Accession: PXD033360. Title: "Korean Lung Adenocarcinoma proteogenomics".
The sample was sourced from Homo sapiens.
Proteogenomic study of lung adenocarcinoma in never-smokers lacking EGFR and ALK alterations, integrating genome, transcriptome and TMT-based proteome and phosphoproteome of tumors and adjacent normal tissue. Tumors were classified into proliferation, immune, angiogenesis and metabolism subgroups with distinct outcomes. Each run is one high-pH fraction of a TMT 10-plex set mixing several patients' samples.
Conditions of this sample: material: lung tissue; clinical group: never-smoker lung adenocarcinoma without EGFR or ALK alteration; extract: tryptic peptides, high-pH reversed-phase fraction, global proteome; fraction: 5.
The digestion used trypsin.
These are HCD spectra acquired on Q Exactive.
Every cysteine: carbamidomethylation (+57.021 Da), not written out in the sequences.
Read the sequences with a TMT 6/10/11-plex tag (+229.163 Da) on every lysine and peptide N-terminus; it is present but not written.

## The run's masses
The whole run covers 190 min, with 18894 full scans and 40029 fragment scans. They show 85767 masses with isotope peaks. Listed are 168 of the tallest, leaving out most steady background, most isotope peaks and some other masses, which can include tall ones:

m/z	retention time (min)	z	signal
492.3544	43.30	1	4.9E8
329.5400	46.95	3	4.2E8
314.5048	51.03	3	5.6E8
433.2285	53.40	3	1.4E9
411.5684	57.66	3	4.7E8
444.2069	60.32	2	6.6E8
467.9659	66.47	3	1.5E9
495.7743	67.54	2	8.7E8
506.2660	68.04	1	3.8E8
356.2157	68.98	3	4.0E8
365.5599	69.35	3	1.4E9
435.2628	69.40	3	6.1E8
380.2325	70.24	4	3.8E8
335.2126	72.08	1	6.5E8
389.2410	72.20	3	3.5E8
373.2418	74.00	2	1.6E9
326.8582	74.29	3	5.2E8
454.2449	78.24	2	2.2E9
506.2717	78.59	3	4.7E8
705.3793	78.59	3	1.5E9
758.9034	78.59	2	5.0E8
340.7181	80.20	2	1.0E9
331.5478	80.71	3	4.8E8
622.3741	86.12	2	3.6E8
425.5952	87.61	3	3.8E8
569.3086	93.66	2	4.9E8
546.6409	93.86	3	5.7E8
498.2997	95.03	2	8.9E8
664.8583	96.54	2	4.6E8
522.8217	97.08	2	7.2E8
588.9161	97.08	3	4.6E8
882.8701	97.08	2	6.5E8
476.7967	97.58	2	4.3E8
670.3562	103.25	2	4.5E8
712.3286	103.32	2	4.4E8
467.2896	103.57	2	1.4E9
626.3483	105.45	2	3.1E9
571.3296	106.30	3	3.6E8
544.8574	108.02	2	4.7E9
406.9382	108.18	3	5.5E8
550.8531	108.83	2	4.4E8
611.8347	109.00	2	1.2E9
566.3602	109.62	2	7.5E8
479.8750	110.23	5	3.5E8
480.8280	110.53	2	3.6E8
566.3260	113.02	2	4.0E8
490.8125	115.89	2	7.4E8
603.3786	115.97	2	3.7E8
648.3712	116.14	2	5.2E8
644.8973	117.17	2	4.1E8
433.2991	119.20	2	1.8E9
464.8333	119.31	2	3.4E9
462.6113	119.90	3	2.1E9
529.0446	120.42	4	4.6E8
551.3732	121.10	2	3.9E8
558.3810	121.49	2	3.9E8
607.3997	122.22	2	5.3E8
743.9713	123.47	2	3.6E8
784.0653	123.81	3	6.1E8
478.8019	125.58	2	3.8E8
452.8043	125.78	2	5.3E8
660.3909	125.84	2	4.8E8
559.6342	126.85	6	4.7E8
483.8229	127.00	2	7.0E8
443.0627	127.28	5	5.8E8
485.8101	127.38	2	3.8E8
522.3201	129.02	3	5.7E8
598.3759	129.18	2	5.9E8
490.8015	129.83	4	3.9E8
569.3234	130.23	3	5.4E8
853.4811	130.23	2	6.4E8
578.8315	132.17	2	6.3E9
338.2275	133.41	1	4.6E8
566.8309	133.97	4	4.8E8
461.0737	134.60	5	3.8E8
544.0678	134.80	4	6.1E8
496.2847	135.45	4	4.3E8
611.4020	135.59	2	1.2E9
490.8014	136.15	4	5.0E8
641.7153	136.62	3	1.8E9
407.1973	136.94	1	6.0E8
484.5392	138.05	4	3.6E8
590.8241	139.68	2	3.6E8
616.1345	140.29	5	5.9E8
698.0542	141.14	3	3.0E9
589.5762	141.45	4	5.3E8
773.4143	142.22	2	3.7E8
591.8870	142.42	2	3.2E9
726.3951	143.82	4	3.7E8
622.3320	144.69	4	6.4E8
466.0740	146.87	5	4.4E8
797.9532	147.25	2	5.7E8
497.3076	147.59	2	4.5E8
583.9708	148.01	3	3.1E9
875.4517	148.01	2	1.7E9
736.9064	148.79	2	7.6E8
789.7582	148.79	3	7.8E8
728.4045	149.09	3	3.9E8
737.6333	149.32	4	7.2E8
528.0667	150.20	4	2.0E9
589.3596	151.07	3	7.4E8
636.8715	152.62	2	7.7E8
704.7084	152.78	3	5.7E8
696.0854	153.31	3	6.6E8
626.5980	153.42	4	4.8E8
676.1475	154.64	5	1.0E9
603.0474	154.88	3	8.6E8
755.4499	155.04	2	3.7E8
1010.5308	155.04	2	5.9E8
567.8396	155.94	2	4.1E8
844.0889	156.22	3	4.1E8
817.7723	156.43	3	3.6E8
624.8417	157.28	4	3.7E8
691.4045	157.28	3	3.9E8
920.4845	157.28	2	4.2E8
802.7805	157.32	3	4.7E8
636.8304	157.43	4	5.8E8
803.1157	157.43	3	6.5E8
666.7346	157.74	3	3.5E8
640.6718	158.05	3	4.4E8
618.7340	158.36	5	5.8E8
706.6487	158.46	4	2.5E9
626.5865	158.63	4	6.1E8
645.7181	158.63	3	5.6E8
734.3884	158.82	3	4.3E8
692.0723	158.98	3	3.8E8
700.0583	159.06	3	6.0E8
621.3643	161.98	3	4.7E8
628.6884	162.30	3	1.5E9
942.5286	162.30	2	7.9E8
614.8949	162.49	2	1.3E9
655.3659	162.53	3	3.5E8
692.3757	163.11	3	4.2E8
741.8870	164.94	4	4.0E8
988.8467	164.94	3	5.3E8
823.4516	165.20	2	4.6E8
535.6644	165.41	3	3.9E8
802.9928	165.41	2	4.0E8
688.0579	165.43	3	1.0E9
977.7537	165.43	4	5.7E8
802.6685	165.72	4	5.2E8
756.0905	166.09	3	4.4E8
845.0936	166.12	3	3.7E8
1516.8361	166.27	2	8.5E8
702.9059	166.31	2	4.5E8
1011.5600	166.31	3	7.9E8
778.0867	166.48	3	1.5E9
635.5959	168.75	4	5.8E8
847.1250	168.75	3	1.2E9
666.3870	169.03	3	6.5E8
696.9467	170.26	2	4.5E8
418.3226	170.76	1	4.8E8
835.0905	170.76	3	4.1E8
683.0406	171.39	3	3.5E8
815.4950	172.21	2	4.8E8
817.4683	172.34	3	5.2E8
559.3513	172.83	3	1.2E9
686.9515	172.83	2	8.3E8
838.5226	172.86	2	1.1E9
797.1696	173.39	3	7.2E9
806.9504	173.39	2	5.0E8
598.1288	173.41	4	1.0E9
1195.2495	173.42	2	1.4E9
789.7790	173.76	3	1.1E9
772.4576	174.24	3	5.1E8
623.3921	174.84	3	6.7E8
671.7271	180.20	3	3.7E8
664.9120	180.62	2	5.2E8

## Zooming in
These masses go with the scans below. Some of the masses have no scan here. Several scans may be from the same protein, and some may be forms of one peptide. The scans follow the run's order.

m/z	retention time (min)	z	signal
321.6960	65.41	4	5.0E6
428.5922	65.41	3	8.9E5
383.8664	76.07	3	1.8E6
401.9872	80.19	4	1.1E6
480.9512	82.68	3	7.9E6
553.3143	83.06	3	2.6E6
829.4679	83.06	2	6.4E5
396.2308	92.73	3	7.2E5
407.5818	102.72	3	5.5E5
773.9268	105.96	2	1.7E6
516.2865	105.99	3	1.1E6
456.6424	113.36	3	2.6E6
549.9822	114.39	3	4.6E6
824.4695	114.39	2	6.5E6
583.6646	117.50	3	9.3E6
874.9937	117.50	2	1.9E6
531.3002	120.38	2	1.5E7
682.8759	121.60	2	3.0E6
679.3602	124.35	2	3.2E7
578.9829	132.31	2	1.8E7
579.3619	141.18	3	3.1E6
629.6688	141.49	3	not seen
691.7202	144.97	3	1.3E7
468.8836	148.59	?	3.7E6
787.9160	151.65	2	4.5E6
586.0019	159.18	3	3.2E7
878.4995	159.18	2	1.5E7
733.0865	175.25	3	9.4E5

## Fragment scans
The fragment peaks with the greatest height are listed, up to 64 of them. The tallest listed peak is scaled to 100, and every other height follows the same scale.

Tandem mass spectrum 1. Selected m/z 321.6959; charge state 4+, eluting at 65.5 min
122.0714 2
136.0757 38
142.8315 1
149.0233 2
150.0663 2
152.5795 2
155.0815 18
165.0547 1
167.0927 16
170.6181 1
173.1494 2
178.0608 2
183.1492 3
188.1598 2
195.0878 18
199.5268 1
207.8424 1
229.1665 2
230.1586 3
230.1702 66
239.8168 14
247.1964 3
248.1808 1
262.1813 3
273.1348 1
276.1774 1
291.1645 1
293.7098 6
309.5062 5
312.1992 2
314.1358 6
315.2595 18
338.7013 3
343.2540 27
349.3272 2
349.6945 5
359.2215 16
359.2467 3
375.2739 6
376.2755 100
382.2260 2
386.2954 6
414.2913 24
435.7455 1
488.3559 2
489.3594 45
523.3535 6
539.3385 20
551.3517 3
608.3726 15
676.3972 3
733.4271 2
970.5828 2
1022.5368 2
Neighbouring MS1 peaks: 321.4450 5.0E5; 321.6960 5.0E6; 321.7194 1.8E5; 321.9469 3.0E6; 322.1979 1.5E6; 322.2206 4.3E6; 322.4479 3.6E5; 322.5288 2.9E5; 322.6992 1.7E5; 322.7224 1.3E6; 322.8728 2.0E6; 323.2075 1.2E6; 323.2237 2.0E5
Interpreted peaks: 136.0757 (Y immonium) | 167.0927 (HG-CO internal) | 195.0878 (HG internal) | 230.1702 (intact tag) | 276.1774 (b3(2+)) | 315.2595 (a1) | 338.7013 (y3(2+)) | 343.2540 (b1) | 359.2467 (y1-NH3) | 376.2755 (y1) | 386.2954 (a2) | 414.2913 (b2) | 435.7455 (y5(2+)) | 523.3535 (a3) | 539.3385 (y2) | 551.3517 (b3) | 608.3726 (b4) | 676.3972 (y3) | 733.4271 (y4)
ID: IAHGHYK
Match confidence: near certain
Alternative assignments: -
From: C4b-binding protein alpha chain (C4BPA, P04003)

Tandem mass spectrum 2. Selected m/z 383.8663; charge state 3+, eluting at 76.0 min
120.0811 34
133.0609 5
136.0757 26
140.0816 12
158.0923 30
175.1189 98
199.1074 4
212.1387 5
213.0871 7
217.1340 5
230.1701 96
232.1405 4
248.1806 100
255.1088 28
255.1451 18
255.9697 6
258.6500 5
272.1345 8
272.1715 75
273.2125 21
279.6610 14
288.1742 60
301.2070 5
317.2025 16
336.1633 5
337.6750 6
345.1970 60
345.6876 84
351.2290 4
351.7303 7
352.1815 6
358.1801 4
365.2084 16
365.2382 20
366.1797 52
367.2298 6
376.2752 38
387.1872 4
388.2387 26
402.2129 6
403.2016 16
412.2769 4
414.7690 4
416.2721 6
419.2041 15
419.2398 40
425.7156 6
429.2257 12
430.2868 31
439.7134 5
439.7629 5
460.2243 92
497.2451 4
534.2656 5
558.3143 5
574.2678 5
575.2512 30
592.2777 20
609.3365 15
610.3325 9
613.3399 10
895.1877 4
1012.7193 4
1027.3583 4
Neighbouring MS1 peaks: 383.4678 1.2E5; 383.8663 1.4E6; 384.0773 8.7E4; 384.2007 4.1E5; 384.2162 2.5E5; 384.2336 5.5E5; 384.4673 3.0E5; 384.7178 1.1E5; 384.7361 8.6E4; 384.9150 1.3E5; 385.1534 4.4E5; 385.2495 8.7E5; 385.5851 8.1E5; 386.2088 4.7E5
Interpreted peaks: 120.0811 (F immonium) | 158.0923 (y1-NH3) | 175.1189 (y1) | 230.1701 (intact tag) | 255.1451 (y2-NH3) | 272.1345 (DR internal) | 272.1715 (y2) | 279.6610 (y4-NH3(2+)) | 288.1742 (y4(2+)) | 317.2025 (a1) | 345.1970 (b1) | 345.6876 (y5(2+)) | 366.1797 (b4(2+)) | 402.2129 (y3-NH3) | 403.2016 (y6(2+)) | 419.2041 (DRF internal) | 419.2398 (y3) | 439.7134 (b5(2+)) | 460.2243 (b2) | 558.3143 (y4-NH3) | 575.2512 (b3)
ID: DDDRFPR
Match confidence: near certain
Alternative assignments: -
From: Eukaryotic translation initiation factor 3 subunit A (EIF3A, Q14152)

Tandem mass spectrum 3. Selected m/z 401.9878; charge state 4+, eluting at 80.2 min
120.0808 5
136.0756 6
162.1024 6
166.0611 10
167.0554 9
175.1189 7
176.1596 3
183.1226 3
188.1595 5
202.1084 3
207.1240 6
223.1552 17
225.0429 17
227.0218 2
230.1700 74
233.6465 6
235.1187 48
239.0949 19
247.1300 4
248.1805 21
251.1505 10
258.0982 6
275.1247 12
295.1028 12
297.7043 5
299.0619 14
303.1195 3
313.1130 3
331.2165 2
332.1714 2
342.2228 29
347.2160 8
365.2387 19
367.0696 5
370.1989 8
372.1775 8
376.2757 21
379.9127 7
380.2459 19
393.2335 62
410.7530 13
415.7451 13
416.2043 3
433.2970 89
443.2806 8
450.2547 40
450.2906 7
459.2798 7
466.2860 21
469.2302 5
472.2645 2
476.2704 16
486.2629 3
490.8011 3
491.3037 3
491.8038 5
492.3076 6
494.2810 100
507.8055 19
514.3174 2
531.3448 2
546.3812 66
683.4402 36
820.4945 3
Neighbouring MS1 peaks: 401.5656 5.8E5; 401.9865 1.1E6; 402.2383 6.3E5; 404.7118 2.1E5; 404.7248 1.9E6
Interpreted peaks: 136.0756 (Y immonium) | 207.1240 (PH-CO internal) | 223.1552 (HI-CO internal) | 230.1700 (intact tag) | 235.1187 (PH internal) | 247.1300 (HH-CO internal) | 251.1505 (HI internal) | 275.1247 (HH internal) | 332.1714 (PPH internal) | 342.2228 (y4(2+)) | 365.2387 (a1) | 372.1775 (PHH internal) | 376.2757 (y1) | 393.2335 (b1) | 410.7530 (y5(2+)) | 433.2970 (y2) | 459.2798 (y6(2+)) | 466.2860 (a2) | 469.2302 (PPHH internal) | 476.2704 (b2-H2O) | 494.2810 (b2) | 507.8055 (y7(2+)) | 546.3812 (y3) | 683.4402 (y4) | 820.4945 (y5)
ID: YTPPPHHIGK
Match confidence: near certain
Alternative assignments: -
From: NADH dehydrogenase [ubiquinone] iron-sulfur protein 5 (NDUFS5, O43920)

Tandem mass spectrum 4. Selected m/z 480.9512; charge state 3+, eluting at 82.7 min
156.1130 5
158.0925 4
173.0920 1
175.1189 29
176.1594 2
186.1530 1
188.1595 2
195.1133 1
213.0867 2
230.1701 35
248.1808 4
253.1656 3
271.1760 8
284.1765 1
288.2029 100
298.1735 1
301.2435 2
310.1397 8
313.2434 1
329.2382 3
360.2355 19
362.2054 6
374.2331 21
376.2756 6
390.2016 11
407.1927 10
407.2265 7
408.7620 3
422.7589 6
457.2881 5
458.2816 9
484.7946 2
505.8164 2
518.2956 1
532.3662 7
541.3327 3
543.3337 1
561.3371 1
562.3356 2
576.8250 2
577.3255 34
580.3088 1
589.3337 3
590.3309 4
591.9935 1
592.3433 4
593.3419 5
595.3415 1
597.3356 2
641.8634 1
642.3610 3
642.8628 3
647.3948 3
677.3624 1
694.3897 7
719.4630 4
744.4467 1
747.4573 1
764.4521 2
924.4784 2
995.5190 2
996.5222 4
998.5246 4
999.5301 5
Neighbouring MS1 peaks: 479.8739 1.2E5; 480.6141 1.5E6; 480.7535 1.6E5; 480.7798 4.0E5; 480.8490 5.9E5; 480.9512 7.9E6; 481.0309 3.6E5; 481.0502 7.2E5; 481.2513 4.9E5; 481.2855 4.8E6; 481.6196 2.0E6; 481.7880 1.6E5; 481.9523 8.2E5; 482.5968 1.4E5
Interpreted peaks: 158.0925 (y1-NH3) | 175.1189 (y1) | 195.1133 (PP internal) | 213.0867 (PD internal) | 230.1701 (intact tag) | 271.1760 (y2-NH3) | 288.2029 (y2) | 310.1397 (PPD internal) | 362.2054 (a1) | 374.2331 (b2(2+)) | 390.2016 (b1) | 407.1927 (PPPD internal) | 422.7589 (b3(2+)) | 577.3255 (b6(2+)) | 580.3088 (y5-NH3) | 597.3356 (y5) | 677.3624 (y6-NH3) | 694.3897 (y6) | 719.4630 (a2) | 747.4573 (b2)
ID: CKPPPDIR
Match confidence: very likely
Alternative assignments: -
From: C4b-binding protein alpha chain (C4BPA, P04003)

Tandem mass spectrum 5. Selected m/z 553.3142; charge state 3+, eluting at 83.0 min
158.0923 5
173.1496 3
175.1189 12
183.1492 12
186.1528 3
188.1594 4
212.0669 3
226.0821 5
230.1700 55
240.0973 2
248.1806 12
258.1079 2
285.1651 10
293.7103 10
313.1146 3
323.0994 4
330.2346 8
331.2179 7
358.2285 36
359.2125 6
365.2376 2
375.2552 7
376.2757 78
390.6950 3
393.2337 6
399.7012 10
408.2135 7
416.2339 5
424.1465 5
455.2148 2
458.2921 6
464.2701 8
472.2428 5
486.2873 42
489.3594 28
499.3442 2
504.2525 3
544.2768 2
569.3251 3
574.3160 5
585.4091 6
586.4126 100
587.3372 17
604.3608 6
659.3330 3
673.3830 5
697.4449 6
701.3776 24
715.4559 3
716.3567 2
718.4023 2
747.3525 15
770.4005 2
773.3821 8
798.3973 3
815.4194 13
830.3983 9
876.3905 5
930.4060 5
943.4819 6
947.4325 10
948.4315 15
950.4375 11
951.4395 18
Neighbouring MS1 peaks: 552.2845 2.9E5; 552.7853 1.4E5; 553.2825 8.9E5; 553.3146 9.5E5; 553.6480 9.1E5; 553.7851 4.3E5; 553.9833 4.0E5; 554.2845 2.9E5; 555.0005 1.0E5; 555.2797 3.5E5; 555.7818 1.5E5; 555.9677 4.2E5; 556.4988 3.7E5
Interpreted peaks: 230.1700 (intact tag) | 240.0973 (QE-H2O internal) | 258.1079 (QE internal) | 293.7103 (y3(2+)) | 330.2346 (a1) | 358.2285 (b1) | 376.2757 (y1) | 458.2921 (a2) | 486.2873 (b2) | 489.3594 (y2) | 569.3251 (b3-H2O) | 586.4126 (y3) | 587.3372 (b3) | 673.3830 (a4) | 697.4449 (y4-H2O) | 701.3776 (b4) | 715.4559 (y4) | 798.3973 (b5-NH3) | 815.4194 (b5) | 943.4819 (b6)
ID: QQTNNQEPIK
Match confidence: near certain
Alternative assignments: -
From: V-set and immunoglobulin domain-containing protein 4 (VSIG4, Q9Y279)

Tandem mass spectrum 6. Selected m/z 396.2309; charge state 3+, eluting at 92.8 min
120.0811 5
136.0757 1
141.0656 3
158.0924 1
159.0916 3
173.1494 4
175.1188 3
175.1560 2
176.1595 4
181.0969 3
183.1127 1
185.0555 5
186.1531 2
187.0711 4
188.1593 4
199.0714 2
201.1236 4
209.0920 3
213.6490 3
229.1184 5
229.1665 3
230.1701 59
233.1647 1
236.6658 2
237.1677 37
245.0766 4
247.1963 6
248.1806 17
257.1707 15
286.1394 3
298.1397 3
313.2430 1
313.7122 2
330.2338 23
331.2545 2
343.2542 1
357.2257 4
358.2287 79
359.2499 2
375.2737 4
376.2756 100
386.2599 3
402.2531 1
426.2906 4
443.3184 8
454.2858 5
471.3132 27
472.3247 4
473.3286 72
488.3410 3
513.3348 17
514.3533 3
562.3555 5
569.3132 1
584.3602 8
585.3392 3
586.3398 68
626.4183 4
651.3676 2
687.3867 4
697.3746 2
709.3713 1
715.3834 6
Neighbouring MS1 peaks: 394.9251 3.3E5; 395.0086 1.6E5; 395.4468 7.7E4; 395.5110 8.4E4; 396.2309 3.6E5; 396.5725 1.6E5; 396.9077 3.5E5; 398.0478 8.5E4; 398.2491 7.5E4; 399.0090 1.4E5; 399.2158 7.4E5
Interpreted peaks: no ion series assigned
ID: no peptide assigned

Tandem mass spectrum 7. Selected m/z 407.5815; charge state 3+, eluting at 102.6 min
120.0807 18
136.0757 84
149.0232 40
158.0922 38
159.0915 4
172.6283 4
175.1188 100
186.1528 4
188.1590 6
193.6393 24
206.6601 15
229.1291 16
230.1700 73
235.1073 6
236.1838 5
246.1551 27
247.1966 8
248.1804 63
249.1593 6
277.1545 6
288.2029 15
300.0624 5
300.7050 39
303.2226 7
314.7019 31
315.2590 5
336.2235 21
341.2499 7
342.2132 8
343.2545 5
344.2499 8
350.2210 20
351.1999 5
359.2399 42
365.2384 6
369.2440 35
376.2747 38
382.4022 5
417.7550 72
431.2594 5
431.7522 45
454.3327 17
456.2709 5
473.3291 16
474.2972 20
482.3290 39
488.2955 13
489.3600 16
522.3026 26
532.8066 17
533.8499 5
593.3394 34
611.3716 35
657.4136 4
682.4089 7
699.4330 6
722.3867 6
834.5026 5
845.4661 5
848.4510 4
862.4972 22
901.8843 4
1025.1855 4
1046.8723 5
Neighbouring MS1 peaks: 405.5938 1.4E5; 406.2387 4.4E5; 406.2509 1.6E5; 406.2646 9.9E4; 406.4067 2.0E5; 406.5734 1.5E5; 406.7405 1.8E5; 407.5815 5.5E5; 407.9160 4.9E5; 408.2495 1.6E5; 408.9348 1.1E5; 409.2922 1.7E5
Interpreted peaks: 136.0757 (Y immonium) | 158.0922 (y1-NH3) | 175.1188 (y1) | 193.6393 (b1(2+)) | 229.1291 (y2-NH3) | 230.1700 (intact tag) | 235.1073 (AY internal) | 246.1551 (y2) | 249.1593 (YL-CO internal) | 277.1545 (YL internal) | 314.7019 (b3(2+)) | 342.2132 (y3-NH3) | 350.2210 (b4(2+)) | 359.2399 (y3) | 431.7522 (b5(2+)) | 482.3290 (b2-NH3) | 488.2955 (b6(2+)) | 522.3026 (y4) | 593.3394 (y5) | 611.3716 (b3-NH3) | 682.4089 (b4-NH3) | 699.4330 (b4) | 722.3867 (y6) | 834.5026 (a5) | 845.4661 (b5-NH3) | 862.4972 (b5)
ID: RLEAYLAR
Match confidence: near certain
Alternative assignments: -
From: Nestin (NES, P48681)

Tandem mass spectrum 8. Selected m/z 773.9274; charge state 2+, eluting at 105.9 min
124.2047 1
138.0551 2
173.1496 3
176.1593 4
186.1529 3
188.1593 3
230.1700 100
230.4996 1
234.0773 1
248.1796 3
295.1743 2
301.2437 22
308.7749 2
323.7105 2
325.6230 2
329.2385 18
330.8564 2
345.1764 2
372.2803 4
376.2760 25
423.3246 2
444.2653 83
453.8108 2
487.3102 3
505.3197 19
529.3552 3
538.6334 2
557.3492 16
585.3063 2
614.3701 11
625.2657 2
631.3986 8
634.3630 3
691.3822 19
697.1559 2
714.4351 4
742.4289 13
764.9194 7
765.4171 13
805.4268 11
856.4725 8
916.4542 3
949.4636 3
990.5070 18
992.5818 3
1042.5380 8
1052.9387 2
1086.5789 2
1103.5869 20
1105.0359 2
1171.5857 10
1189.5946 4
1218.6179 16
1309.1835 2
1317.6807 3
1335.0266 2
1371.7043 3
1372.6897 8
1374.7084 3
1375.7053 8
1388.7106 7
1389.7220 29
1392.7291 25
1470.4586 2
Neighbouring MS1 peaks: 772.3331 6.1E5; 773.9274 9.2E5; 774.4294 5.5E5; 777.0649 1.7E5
Interpreted peaks: 230.1700 (intact tag) | 301.2437 (a1) | 329.2385 (b1) | 376.2760 (y1) | 444.2653 (b2) | 487.3102 (y2-H2O) | 505.3197 (y2) | 529.3552 (a3) | 557.3492 (b3) | 614.3701 (b4) | 634.3630 (y3) | 691.3822 (y4) | 714.4351 (a5) | 742.4289 (b5) | 764.9194 (p-H2O(2+)) | 765.4171 (p-NH3(2+)) | 805.4268 (y5) | 856.4725 (b6) | 916.4542 (y6-NH3) | 990.5070 (y7) | 1042.5380 (b8) | 1103.5869 (y8) | 1171.5857 (b9) | 1218.6179 (y9)
ID: VDLGQNGEEK
Match confidence: near certain
Alternative assignments: -
From: CapZ-interacting protein (RCSD1, Q6JBY9)

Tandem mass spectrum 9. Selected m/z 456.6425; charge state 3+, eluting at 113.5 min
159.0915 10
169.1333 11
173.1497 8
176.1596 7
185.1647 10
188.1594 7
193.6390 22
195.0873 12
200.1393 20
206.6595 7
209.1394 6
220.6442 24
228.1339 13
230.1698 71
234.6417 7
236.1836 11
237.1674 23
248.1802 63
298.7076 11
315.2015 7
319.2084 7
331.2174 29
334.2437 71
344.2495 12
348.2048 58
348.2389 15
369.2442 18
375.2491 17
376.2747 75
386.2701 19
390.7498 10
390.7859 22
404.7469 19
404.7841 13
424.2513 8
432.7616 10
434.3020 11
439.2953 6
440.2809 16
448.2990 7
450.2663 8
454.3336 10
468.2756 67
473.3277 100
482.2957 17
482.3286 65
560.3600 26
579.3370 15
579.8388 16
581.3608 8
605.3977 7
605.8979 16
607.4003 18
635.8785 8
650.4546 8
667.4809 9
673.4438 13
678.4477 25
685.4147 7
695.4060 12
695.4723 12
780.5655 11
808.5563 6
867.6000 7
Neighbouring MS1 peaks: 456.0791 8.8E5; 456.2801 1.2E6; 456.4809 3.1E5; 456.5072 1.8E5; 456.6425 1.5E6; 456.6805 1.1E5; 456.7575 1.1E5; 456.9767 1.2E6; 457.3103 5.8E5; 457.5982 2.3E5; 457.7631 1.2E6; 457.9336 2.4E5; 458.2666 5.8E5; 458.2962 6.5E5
Interpreted peaks: 193.6390 (b1(2+)) | 230.1698 (intact tag) | 237.1674 (y2(2+)) | 298.7076 (b3(2+)) | 348.2389 (b4(2+)) | 376.2747 (y1) | 386.2701 (b1) | 404.7841 (b5(2+)) | 439.2953 (b6-H2O(2+)) | 448.2990 (b6(2+)) | 473.3277 (y2) | 482.3286 (b2-NH3) | 560.3600 (y3) | 667.4809 (a4) | 673.4438 (y4) | 678.4477 (b4-NH3) | 695.4723 (b4) | 780.5655 (a5) | 808.5563 (b5)
ID: RIPVLSPK
Match confidence: near certain
Alternative assignments: -
From: Zinc finger CCCH domain-containing protein 14 (ZC3H14, Q6PJT7)

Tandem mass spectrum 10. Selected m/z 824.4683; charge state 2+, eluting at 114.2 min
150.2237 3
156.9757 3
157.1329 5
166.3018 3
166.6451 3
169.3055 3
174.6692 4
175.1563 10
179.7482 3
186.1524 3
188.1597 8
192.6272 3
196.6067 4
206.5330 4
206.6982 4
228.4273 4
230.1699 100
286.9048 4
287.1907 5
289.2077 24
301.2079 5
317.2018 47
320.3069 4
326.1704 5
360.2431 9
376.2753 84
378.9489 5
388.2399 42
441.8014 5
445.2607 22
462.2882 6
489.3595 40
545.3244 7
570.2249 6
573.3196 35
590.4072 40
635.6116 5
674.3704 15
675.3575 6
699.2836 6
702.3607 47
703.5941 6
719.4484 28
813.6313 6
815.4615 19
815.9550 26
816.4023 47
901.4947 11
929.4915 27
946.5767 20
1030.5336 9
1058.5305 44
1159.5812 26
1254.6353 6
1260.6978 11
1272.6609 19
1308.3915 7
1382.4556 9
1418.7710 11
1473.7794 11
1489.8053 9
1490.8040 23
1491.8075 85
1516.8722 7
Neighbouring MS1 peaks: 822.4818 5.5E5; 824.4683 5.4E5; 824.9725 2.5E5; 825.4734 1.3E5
Interpreted peaks: 230.1699 (intact tag) | 289.2077 (a1) | 317.2018 (b1) | 360.2431 (a2) | 376.2753 (y1) | 388.2399 (b2) | 445.2607 (b3) | 489.3595 (y2) | 545.3244 (a4) | 573.3196 (b4) | 590.4072 (y3) | 674.3704 (a5) | 702.3607 (b5) | 719.4484 (y4) | 815.4615 (p-H2O(2+)) | 815.9550 (p-NH3(2+)) | 816.4023 (b6) | 901.4947 (a7) | 929.4915 (b7) | 946.5767 (y6) | 1030.5336 (a8) | 1058.5305 (b8) | 1159.5812 (b9) | 1260.6978 (y9) | 1272.6609 (b10)
ID: SAGQENLETLK
Match confidence: near certain
Alternative assignments: -
From: Nestin (NES, P48681)

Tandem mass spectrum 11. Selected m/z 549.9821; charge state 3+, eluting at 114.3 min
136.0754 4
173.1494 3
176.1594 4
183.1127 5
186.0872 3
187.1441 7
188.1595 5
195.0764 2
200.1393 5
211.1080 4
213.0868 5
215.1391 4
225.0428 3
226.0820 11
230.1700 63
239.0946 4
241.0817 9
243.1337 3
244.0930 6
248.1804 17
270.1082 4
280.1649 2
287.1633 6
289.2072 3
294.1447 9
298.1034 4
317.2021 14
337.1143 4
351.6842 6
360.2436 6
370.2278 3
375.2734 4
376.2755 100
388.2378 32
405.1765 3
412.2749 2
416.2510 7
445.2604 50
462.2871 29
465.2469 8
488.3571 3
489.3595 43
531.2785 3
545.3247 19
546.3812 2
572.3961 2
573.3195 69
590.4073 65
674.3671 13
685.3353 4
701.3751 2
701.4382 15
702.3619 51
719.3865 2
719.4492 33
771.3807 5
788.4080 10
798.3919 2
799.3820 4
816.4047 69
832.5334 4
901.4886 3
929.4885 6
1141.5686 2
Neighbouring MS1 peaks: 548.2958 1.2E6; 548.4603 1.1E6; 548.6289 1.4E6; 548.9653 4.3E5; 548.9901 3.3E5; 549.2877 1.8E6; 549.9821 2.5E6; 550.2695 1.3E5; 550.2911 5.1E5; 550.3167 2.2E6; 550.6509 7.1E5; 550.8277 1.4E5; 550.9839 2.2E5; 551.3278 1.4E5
Same neutral mass as scan 10, at another charge and at about the same time. The peaks in common include that scan's b4, b5, b6, b7, y1, y2, y3 and y4.
Interpreted peaks: 186.0872 (GQ internal) | 187.1441 (TL-CO internal) | 215.1391 (TL internal) | 226.0820 (EN-H2O internal) | 230.1700 (intact tag) | 243.1337 (LE internal) | 244.0930 (EN internal) | 289.2072 (a1) | 317.2021 (b1) | 360.2436 (a2) | 370.2278 (b2-H2O) | 376.2755 (y1) | 388.2378 (b2) | 445.2604 (b3) | 489.3595 (y2) | 545.3247 (a4) | 572.3961 (y3-H2O) | 573.3195 (b4) | 590.4073 (y3) | 674.3671 (a5) | 685.3353 (b5-NH3) | 701.4382 (y4-H2O) | 702.3619 (b5) | 719.4492 (y4) | 788.4080 (a6) | 798.3919 (b6-H2O) | 799.3820 (b6-NH3) | 816.4047 (b6) | 832.5334 (y5) | 901.4886 (a7) | 929.4885 (b7) | 1141.5686 (b9-H2O)
ID: SAGQENLETLK
Match confidence: near certain
Alternative assignments: -
From: Nestin (NES, P48681)

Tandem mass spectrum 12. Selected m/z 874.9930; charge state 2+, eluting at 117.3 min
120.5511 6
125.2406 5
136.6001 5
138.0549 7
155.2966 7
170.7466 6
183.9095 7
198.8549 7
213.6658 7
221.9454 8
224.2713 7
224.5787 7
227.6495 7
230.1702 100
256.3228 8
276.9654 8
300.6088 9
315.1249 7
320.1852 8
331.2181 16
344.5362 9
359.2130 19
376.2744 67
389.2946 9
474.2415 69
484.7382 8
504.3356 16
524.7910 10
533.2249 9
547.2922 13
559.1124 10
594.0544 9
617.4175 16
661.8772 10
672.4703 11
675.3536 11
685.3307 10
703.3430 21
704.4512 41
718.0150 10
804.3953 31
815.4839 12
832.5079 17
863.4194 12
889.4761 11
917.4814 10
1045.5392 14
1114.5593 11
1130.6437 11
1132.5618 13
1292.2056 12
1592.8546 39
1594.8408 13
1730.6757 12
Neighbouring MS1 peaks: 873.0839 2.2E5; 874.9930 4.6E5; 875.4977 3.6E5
Interpreted peaks: 230.1702 (intact tag) | 331.2181 (a1) | 359.2130 (b1) | 376.2744 (y1) | 474.2415 (b2) | 504.3356 (y2) | 547.2922 (a3) | 617.4175 (y3) | 675.3536 (a4) | 685.3307 (b4-H2O) | 703.3430 (b4) | 704.4512 (y4) | 804.3953 (b5) | 815.4839 (y5-NH3) | 832.5079 (y5) | 917.4814 (b6) | 1045.5392 (b7) | 1114.5593 (b8-H2O) | 1132.5618 (b8)
ID: EDTQTLQSLQK
Match confidence: near certain
Alternative assignments: -
From: Nestin (NES, P48681)

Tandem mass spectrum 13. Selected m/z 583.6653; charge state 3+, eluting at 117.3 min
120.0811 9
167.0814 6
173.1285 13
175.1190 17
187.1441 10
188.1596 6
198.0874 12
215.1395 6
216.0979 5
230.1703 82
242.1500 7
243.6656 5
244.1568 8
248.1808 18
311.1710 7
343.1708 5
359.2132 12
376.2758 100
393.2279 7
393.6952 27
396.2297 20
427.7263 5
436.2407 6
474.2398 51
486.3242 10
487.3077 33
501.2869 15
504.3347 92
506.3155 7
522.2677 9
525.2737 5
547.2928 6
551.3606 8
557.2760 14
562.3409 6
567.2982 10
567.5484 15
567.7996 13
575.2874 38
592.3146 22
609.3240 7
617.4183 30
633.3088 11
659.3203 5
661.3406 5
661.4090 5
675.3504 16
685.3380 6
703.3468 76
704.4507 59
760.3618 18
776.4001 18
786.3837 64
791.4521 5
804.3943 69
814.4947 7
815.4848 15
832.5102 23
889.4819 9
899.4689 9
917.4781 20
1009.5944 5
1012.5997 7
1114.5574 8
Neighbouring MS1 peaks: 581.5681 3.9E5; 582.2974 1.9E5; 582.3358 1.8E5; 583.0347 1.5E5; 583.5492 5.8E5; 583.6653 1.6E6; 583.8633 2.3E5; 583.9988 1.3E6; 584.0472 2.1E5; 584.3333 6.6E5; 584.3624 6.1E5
Same neutral mass as scan 12, at another charge and at about the same time. Recurring here: scan 12's b4, b5, b6, y1, y2, y3, y4 and y5.
Interpreted peaks: 187.1441 (TL-CO internal) | 198.0874 (QS-H2O internal) | 215.1395 (TL internal) | 216.0979 (QS internal) | 230.1703 (intact tag) | 242.1500 (LQ internal) | 244.1568 (y2-NH3(2+)) | 359.2132 (b1) | 376.2758 (y1) | 474.2398 (b2) | 486.3242 (y2-H2O) | 487.3077 (y2-NH3) | 504.3347 (y2) | 547.2928 (a3) | 557.2760 (b3-H2O) | 575.2874 (b3) | 617.4183 (y3) | 675.3504 (a4) | 685.3380 (b4-H2O) | 703.3468 (b4) | 704.4507 (y4) | 776.4001 (a5) | 786.3837 (b5-H2O) | 804.3943 (b5) | 814.4947 (y5-H2O) | 815.4848 (y5-NH3) | 832.5102 (y5) | 889.4819 (a6) | 899.4689 (b6-H2O) | 917.4781 (b6) | 1114.5574 (b8-H2O)
ID: EDTQTLQSLQK
Match confidence: near certain
Alternative assignments: -
From: Nestin (NES, P48681)

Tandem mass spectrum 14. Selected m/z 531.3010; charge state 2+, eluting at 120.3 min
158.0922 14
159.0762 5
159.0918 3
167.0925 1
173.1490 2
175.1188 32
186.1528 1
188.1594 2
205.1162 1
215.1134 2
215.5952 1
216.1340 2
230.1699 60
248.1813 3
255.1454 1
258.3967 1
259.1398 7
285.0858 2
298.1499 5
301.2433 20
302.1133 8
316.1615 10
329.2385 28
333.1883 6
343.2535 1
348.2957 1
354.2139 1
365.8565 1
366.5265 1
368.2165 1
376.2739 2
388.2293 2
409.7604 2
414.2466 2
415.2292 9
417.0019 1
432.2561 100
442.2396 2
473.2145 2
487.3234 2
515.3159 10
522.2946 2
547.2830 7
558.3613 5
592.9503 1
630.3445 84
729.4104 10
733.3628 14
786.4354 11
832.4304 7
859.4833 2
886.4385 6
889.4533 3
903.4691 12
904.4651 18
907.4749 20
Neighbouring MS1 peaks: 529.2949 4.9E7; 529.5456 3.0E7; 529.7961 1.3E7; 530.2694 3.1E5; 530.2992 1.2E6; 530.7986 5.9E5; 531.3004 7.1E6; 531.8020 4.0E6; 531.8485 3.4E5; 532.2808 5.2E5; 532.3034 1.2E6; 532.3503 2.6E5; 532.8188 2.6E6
Interpreted peaks: 158.0922 (y1-NH3) | 159.0762 (GT internal) | 159.0918 (W immonium) | 175.1188 (y1) | 230.1699 (intact tag) | 259.1398 (y2-NH3) | 301.2433 (a1) | 302.1133 (WD internal) | 316.1615 (y3-NH3) | 329.2385 (b1) | 333.1883 (y3) | 414.2466 (y4-H2O) | 415.2292 (y4-NH3) | 432.2561 (y4) | 487.3234 (a2) | 515.3159 (b2) | 522.2946 (p-H2O(2+)) | 547.2830 (y5) | 630.3445 (b3) | 729.4104 (b4) | 733.3628 (y6) | 786.4354 (b5)
ID: VWDVGTR
Match confidence: near certain
Alternative assignments: -
From: Superkiller complex protein 8 (SKIC8, Q9GZS3)

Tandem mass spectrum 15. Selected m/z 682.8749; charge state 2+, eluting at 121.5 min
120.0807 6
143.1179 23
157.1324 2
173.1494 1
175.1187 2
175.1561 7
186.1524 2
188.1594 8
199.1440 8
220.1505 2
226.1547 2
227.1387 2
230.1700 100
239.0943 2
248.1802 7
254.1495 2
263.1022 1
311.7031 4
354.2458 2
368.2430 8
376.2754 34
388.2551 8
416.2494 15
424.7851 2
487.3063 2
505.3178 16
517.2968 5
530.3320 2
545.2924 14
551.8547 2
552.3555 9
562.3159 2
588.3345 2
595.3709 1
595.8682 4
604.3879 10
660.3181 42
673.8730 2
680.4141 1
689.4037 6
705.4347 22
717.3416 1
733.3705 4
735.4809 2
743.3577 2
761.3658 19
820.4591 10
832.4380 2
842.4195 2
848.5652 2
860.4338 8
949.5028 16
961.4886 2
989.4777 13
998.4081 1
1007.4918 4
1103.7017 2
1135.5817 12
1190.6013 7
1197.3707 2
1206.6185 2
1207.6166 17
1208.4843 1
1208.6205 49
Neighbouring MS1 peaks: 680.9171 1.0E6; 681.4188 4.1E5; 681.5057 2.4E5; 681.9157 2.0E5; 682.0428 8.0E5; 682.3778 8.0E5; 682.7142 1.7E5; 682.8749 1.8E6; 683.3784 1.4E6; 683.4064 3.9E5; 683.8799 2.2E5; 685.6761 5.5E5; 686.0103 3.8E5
Interpreted peaks: 230.1700 (intact tag) | 376.2754 (y1) | 388.2551 (a1) | 416.2494 (b1) | 487.3063 (y2-H2O) | 505.3178 (y2) | 517.2968 (a2) | 545.2924 (b2) | 604.3879 (y3) | 660.3181 (b3) | 673.8730 (p-H2O(2+)) | 705.4347 (y4) | 733.3705 (a4) | 743.3577 (b4-H2O) | 761.3658 (b4) | 820.4591 (y5) | 832.4380 (a5) | 842.4195 (b5-H2O) | 860.4338 (b5) | 949.5028 (y6) | 961.4886 (a6) | 989.4777 (b6)
ID: WEDTVEK
Match confidence: near certain
Alternative assignments: -
From: Nestin (NES, P48681)

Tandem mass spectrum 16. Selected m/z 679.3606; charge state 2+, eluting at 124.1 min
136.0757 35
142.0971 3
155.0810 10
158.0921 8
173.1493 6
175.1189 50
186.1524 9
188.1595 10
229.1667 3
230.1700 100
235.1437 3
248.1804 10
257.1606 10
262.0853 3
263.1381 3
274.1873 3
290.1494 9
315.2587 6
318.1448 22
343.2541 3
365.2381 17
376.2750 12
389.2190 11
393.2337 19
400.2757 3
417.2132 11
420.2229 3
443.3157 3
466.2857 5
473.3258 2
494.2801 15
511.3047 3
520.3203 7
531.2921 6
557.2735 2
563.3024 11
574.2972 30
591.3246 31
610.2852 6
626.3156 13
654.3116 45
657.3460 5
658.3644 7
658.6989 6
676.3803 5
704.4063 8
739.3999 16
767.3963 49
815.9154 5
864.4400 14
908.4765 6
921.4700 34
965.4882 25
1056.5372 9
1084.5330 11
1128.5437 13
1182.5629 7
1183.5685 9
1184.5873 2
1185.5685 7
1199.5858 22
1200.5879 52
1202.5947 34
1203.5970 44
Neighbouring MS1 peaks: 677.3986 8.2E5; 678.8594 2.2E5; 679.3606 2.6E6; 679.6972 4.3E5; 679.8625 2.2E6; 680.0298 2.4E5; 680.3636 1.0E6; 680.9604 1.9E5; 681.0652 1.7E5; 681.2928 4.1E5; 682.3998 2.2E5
Interpreted peaks: 136.0757 (Y immonium) | 155.0810 (PG internal) | 158.0921 (y1-NH3) | 175.1189 (y1) | 230.1700 (intact tag) | 235.1437 (YV-CO internal) | 257.1606 (y2-NH3) | 262.0853 (TC internal) | 263.1381 (YV internal) | 274.1873 (y2) | 318.1448 (PGY internal) | 365.2381 (a1) | 393.2337 (b1) | 417.2132 (PGYV internal) | 420.2229 (y3-NH3) | 466.2857 (a2) | 494.2801 (b2) | 574.2972 (y5-NH3) | 591.3246 (y5) | 626.3156 (a3) | 654.3116 (b3) | 704.4063 (y6) | 739.3999 (a4) | 767.3963 (b4) | 864.4400 (b5) | 921.4700 (b6) | 965.4882 (y8) | 1056.5372 (a7) | 1084.5330 (b7)
ID: YTCLPGYVR
Match confidence: near certain
Alternative assignments: -
From: C4b-binding protein alpha chain (C4BPA, P04003)

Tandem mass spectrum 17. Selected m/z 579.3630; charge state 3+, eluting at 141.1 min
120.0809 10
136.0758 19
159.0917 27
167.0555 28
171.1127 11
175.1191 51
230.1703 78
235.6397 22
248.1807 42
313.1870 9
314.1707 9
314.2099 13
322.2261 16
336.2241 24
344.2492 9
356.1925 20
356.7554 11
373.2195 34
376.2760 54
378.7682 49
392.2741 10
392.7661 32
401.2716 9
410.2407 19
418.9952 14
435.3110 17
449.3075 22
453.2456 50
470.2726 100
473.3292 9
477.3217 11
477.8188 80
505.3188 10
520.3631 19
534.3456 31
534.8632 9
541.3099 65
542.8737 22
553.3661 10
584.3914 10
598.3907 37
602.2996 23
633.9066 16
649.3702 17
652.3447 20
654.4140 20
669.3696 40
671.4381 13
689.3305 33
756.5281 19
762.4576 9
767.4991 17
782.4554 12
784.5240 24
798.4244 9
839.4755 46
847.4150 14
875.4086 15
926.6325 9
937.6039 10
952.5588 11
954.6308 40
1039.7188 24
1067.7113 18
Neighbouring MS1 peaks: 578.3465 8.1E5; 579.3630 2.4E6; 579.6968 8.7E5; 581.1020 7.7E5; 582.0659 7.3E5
Interpreted peaks: 171.1127 (LG internal) | 175.1191 (y1) | 230.1703 (intact tag) | 235.6397 (y4(2+)) | 313.1870 (LQA internal) | 336.2241 (b4(2+)) | 356.1925 (y3-NH3) | 373.2195 (y3) | 392.7661 (b5(2+)) | 410.2407 (LQAP internal) | 449.3075 (b6(2+)) | 453.2456 (y4-NH3) | 470.2726 (y4) | 477.8188 (b7(2+)) | 541.3099 (y5) | 553.3661 (b3-NH3) | 598.3907 (b9(2+)) | 633.9066 (b10(2+)) | 652.3447 (y6-NH3) | 654.4140 (b4-NH3) | 669.3696 (y6) | 671.4381 (b4) | 756.5281 (a5) | 767.4991 (b5-NH3) | 782.4554 (y7) | 784.5240 (b5) | 839.4755 (y8) | 926.6325 (a7) | 937.6039 (b7-NH3) | 952.5588 (y9) | 954.6308 (b7) | 1039.7188 (a8) | 1067.7113 (b8)
ID: RLATLLGLQAPPTR
Match confidence: near certain
Alternative assignments: -
From: Eukaryotic translation initiation factor 3 subunit A (EIF3A, Q14152)

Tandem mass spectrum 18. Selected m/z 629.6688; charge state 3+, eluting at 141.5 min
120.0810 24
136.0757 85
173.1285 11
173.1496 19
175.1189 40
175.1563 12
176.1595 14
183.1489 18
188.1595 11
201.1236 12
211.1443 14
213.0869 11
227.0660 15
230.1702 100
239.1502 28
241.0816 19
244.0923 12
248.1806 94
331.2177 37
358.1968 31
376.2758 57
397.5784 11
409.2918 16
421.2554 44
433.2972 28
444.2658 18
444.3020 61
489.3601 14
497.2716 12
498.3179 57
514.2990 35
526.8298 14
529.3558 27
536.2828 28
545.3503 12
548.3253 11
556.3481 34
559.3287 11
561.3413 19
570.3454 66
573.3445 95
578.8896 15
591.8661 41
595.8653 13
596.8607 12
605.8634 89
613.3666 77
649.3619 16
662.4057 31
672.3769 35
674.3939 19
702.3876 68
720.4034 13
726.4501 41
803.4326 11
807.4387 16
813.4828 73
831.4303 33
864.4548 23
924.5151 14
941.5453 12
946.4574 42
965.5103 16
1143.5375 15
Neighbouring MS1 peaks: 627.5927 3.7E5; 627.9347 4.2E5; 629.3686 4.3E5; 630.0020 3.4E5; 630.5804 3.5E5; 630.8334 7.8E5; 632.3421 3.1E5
Interpreted peaks: 230.1702 (intact tag) | 331.2177 (b1) | 358.1968 (y3) | 444.3020 (b2) | 497.2716 (y4-NH3) | 514.2990 (y4) | 545.3503 (a3) | 573.3445 (b3) | 613.3666 (y5) | 674.3939 (a4) | 702.3876 (b4) | 726.4501 (y6) | 803.4326 (a5) | 813.4828 (y7) | 831.4303 (b5) | 924.5151 (y8-NH3) | 941.5453 (y8) | 946.4574 (b6) | 1143.5375 (b8-H2O)
ID: TLEEEDQSIVRPLE
Match confidence: near certain
Alternative assignments: -
From: Nestin (NES, P48681)

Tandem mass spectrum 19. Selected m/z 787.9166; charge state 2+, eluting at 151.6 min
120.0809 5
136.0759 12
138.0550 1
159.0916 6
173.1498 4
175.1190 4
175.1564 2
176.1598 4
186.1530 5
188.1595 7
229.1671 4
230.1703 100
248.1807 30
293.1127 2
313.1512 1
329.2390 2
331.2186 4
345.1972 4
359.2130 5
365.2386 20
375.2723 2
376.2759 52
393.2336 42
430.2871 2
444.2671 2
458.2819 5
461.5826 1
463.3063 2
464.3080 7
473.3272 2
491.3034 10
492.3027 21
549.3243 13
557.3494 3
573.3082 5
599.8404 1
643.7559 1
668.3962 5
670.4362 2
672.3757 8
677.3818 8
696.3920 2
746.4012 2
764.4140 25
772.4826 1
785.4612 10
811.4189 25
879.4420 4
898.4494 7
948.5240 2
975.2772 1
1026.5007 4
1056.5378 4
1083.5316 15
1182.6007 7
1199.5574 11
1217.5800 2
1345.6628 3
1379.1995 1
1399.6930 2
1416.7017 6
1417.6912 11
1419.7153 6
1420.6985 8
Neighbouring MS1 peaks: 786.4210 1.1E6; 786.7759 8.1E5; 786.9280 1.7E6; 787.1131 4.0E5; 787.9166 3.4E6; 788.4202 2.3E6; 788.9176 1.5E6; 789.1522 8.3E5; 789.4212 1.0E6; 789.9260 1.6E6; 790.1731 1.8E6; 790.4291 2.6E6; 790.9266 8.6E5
Interpreted peaks: 120.0809 (F immonium) | 136.0759 (Y immonium) | 159.0916 (W immonium) | 230.1703 (intact tag) | 365.2386 (a1) | 376.2759 (y1) | 393.2336 (b1) | 464.3080 (a2) | 491.3034 (y2) | 492.3027 (b2) | 549.3243 (b3) | 668.3962 (a4) | 677.3818 (y3) | 696.3920 (b4) | 746.4012 (y4-H2O) | 764.4140 (y4) | 811.4189 (b5) | 879.4420 (y5) | 898.4494 (b6) | 1026.5007 (y6) | 1083.5316 (y7) | 1182.6007 (y8) | 1199.5574 (b8)
ID: YVGFDSWDK
Match confidence: near certain
Alternative assignments: -
From: Ubiquitin carboxyl-terminal hydrolase 15 (USP15, Q9Y4E8)

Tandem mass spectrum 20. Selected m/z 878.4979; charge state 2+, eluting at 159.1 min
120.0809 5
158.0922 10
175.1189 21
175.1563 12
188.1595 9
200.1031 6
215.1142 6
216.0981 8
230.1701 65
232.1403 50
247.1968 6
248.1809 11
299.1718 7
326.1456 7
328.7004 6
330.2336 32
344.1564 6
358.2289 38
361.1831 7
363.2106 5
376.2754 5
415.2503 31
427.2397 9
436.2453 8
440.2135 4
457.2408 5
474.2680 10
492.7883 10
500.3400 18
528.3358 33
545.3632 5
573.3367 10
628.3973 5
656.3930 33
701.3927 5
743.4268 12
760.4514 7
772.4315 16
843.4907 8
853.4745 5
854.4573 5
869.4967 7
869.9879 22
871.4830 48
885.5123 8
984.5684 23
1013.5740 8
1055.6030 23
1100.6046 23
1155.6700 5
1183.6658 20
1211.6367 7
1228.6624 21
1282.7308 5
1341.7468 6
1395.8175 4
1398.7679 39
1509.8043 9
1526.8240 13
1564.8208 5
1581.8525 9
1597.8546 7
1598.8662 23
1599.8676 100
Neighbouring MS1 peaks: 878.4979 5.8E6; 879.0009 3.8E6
Interpreted peaks: 158.0922 (y1-NH3) | 175.1189 (y1) | 200.1031 (AQ internal) | 215.1142 (y2-NH3) | 216.0981 (QS internal) | 230.1701 (intact tag) | 232.1403 (y2) | 299.1718 (GLQ internal) | 330.2336 (a1) | 344.1564 (y3-NH3) | 358.2289 (b1) | 361.1831 (y3) | 415.2503 (b2) | 457.2408 (y4-NH3) | 474.2680 (y4) | 500.3400 (a3) | 528.3358 (b3) | 573.3367 (y5) | 628.3973 (a4) | 656.3930 (b4) | 701.3927 (y6) | 743.4268 (b5) | 772.4315 (y7) | 843.4907 (a6) | 853.4745 (b6-H2O) | 854.4573 (b6-NH3) | 869.4967 (p-H2O(2+)) | 869.9879 (p-NH3(2+)) | 871.4830 (b6) | 885.5123 (y8) | 984.5684 (b7) | 1013.5740 (y9) | 1055.6030 (b8) | 1100.6046 (y10) | 1155.6700 (a9) | 1183.6658 (b9) | 1211.6367 (y11-NH3) | 1228.6624 (y11) | 1282.7308 (b10) | 1341.7468 (y12) | 1395.8175 (b11) | 1398.7679 (y13)
ID: QGLQSQIAQVLEGR
Match confidence: near certain
Alternative assignments: -
From: Nestin (NES, P48681)

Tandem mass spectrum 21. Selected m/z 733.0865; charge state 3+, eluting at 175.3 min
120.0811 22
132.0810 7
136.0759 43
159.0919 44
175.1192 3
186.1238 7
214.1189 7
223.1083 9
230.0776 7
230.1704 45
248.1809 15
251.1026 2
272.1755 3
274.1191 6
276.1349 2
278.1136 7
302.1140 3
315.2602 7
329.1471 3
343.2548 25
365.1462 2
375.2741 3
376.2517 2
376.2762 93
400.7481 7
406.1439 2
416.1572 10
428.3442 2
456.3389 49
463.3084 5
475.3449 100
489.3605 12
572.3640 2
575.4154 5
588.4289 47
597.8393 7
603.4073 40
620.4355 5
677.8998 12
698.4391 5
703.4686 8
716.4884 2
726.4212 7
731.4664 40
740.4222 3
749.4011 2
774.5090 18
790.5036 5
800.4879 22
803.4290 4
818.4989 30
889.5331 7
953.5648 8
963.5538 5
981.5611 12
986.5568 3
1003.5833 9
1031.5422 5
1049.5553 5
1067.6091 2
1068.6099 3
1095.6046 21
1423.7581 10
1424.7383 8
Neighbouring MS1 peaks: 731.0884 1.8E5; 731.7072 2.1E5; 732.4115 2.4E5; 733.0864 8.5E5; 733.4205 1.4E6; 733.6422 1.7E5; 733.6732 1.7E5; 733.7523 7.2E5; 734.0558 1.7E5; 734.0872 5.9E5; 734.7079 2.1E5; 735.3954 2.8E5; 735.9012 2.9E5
Interpreted peaks: 120.0811 (F immonium) | 136.0759 (Y immonium) | 159.0919 (W immonium) | 186.1238 (NV-CO internal) | 214.1189 (NV internal) | 223.1083 (SY-CO internal) | 230.0776 (ND internal) | 230.1704 (intact tag) | 251.1026 (SY internal) | 274.1191 (DW-CO internal) | 276.1349 (FQ internal) | 278.1136 (YN internal) | 302.1140 (DW internal) | 315.2602 (a1) | 329.1471 (VND internal) | 343.2548 (b1) | 365.1462 (SYN internal) | 376.2762 (y1) | 416.1572 (NDW internal) | 428.3442 (a2) | 456.3389 (b2) | 475.3449 (y2) | 575.4154 (a3) | 588.4289 (y3) | 603.4073 (b3) | 703.4686 (a4) | 731.4664 (b4) | 774.5090 (y4) | 790.5036 (a5) | 800.4879 (b5-H2O) | 818.4989 (b5) | 889.5331 (y5) | 953.5648 (a6) | 963.5538 (b6-H2O) | 981.5611 (b6) | 986.5568 (y6-NH3) | 1003.5833 (y6) | 1067.6091 (a7) | 1068.6099 (a7 isotope) | 1095.6046 (b7)
ID: LLFQSYNVNDWLVK
Match confidence: near certain
Alternative assignments: -
From: Nuclear receptor coactivator 4 (NCOA4, Q13772)

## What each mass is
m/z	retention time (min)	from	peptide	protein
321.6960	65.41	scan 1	IAHGHYK	C4BPA
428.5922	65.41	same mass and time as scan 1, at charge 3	IAHGHYK	C4BPA
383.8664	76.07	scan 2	DDDRFPR	EIF3A
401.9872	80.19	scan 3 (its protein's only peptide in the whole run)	YTPPPHHIGK	NDUFS5 (rests on one peptide)
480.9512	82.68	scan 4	CKPPPDIR	C4BPA
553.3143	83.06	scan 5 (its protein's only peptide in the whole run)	QQTNNQEPIK	VSIG4 (rests on one peptide)
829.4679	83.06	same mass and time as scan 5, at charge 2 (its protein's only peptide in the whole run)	QQTNNQEPIK	VSIG4 (rests on one peptide)
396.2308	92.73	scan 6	unlabelled	-
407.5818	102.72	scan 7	RLEAYLAR	NES
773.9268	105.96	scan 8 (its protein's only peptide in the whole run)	VDLGQNGEEK	RCSD1 (rests on one peptide)
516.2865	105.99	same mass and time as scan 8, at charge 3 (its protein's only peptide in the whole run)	VDLGQNGEEK	RCSD1 (rests on one peptide)
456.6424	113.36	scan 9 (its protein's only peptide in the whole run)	RIPVLSPK	ZC3H14 (rests on one peptide)
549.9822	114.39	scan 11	SAGQENLETLK	NES
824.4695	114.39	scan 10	SAGQENLETLK	NES
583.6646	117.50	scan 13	EDTQTLQSLQK	NES
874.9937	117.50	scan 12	EDTQTLQSLQK	NES
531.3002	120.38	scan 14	VWDVGTR	SKIC8
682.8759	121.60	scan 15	WEDTVEK	NES
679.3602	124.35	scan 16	YTCLPGYVR	C4BPA
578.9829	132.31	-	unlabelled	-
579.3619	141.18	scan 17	RLATLLGLQAPPTR	EIF3A
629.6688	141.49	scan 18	TLEEEDQSIVRPLE	NES
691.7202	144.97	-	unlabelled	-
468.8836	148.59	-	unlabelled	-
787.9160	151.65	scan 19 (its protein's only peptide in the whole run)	YVGFDSWDK	USP15 (rests on one peptide)
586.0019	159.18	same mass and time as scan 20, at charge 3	QGLQSQIAQVLEGR	NES
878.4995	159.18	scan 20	QGLQSQIAQVLEGR	NES
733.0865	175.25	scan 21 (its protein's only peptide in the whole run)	LLFQSYNVNDWLVK	NCOA4 (rests on one peptide)

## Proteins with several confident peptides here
- Scans 1, 4 and 16: 3 peptides of C4b-binding protein alpha chain (C4BPA, P04003). These scans cover residues 79-87, 175-182 and 432-438 of its 597 residues.
- Scans 2 and 17: 2 peptides of Eukaryotic translation initiation factor 3 subunit A (EIF3A, Q14152). These scans cover residues 354-367 and 1153-1159 of its 1382 residues.
- Scans 7, 10, 11, 12, 13, 15, 18 and 20: 6 peptides of Nestin (NES, P48681). These scans cover residues 18-25, 272-285, 620-630, 724-737, 831-841 and 951-957 of its 1621 residues.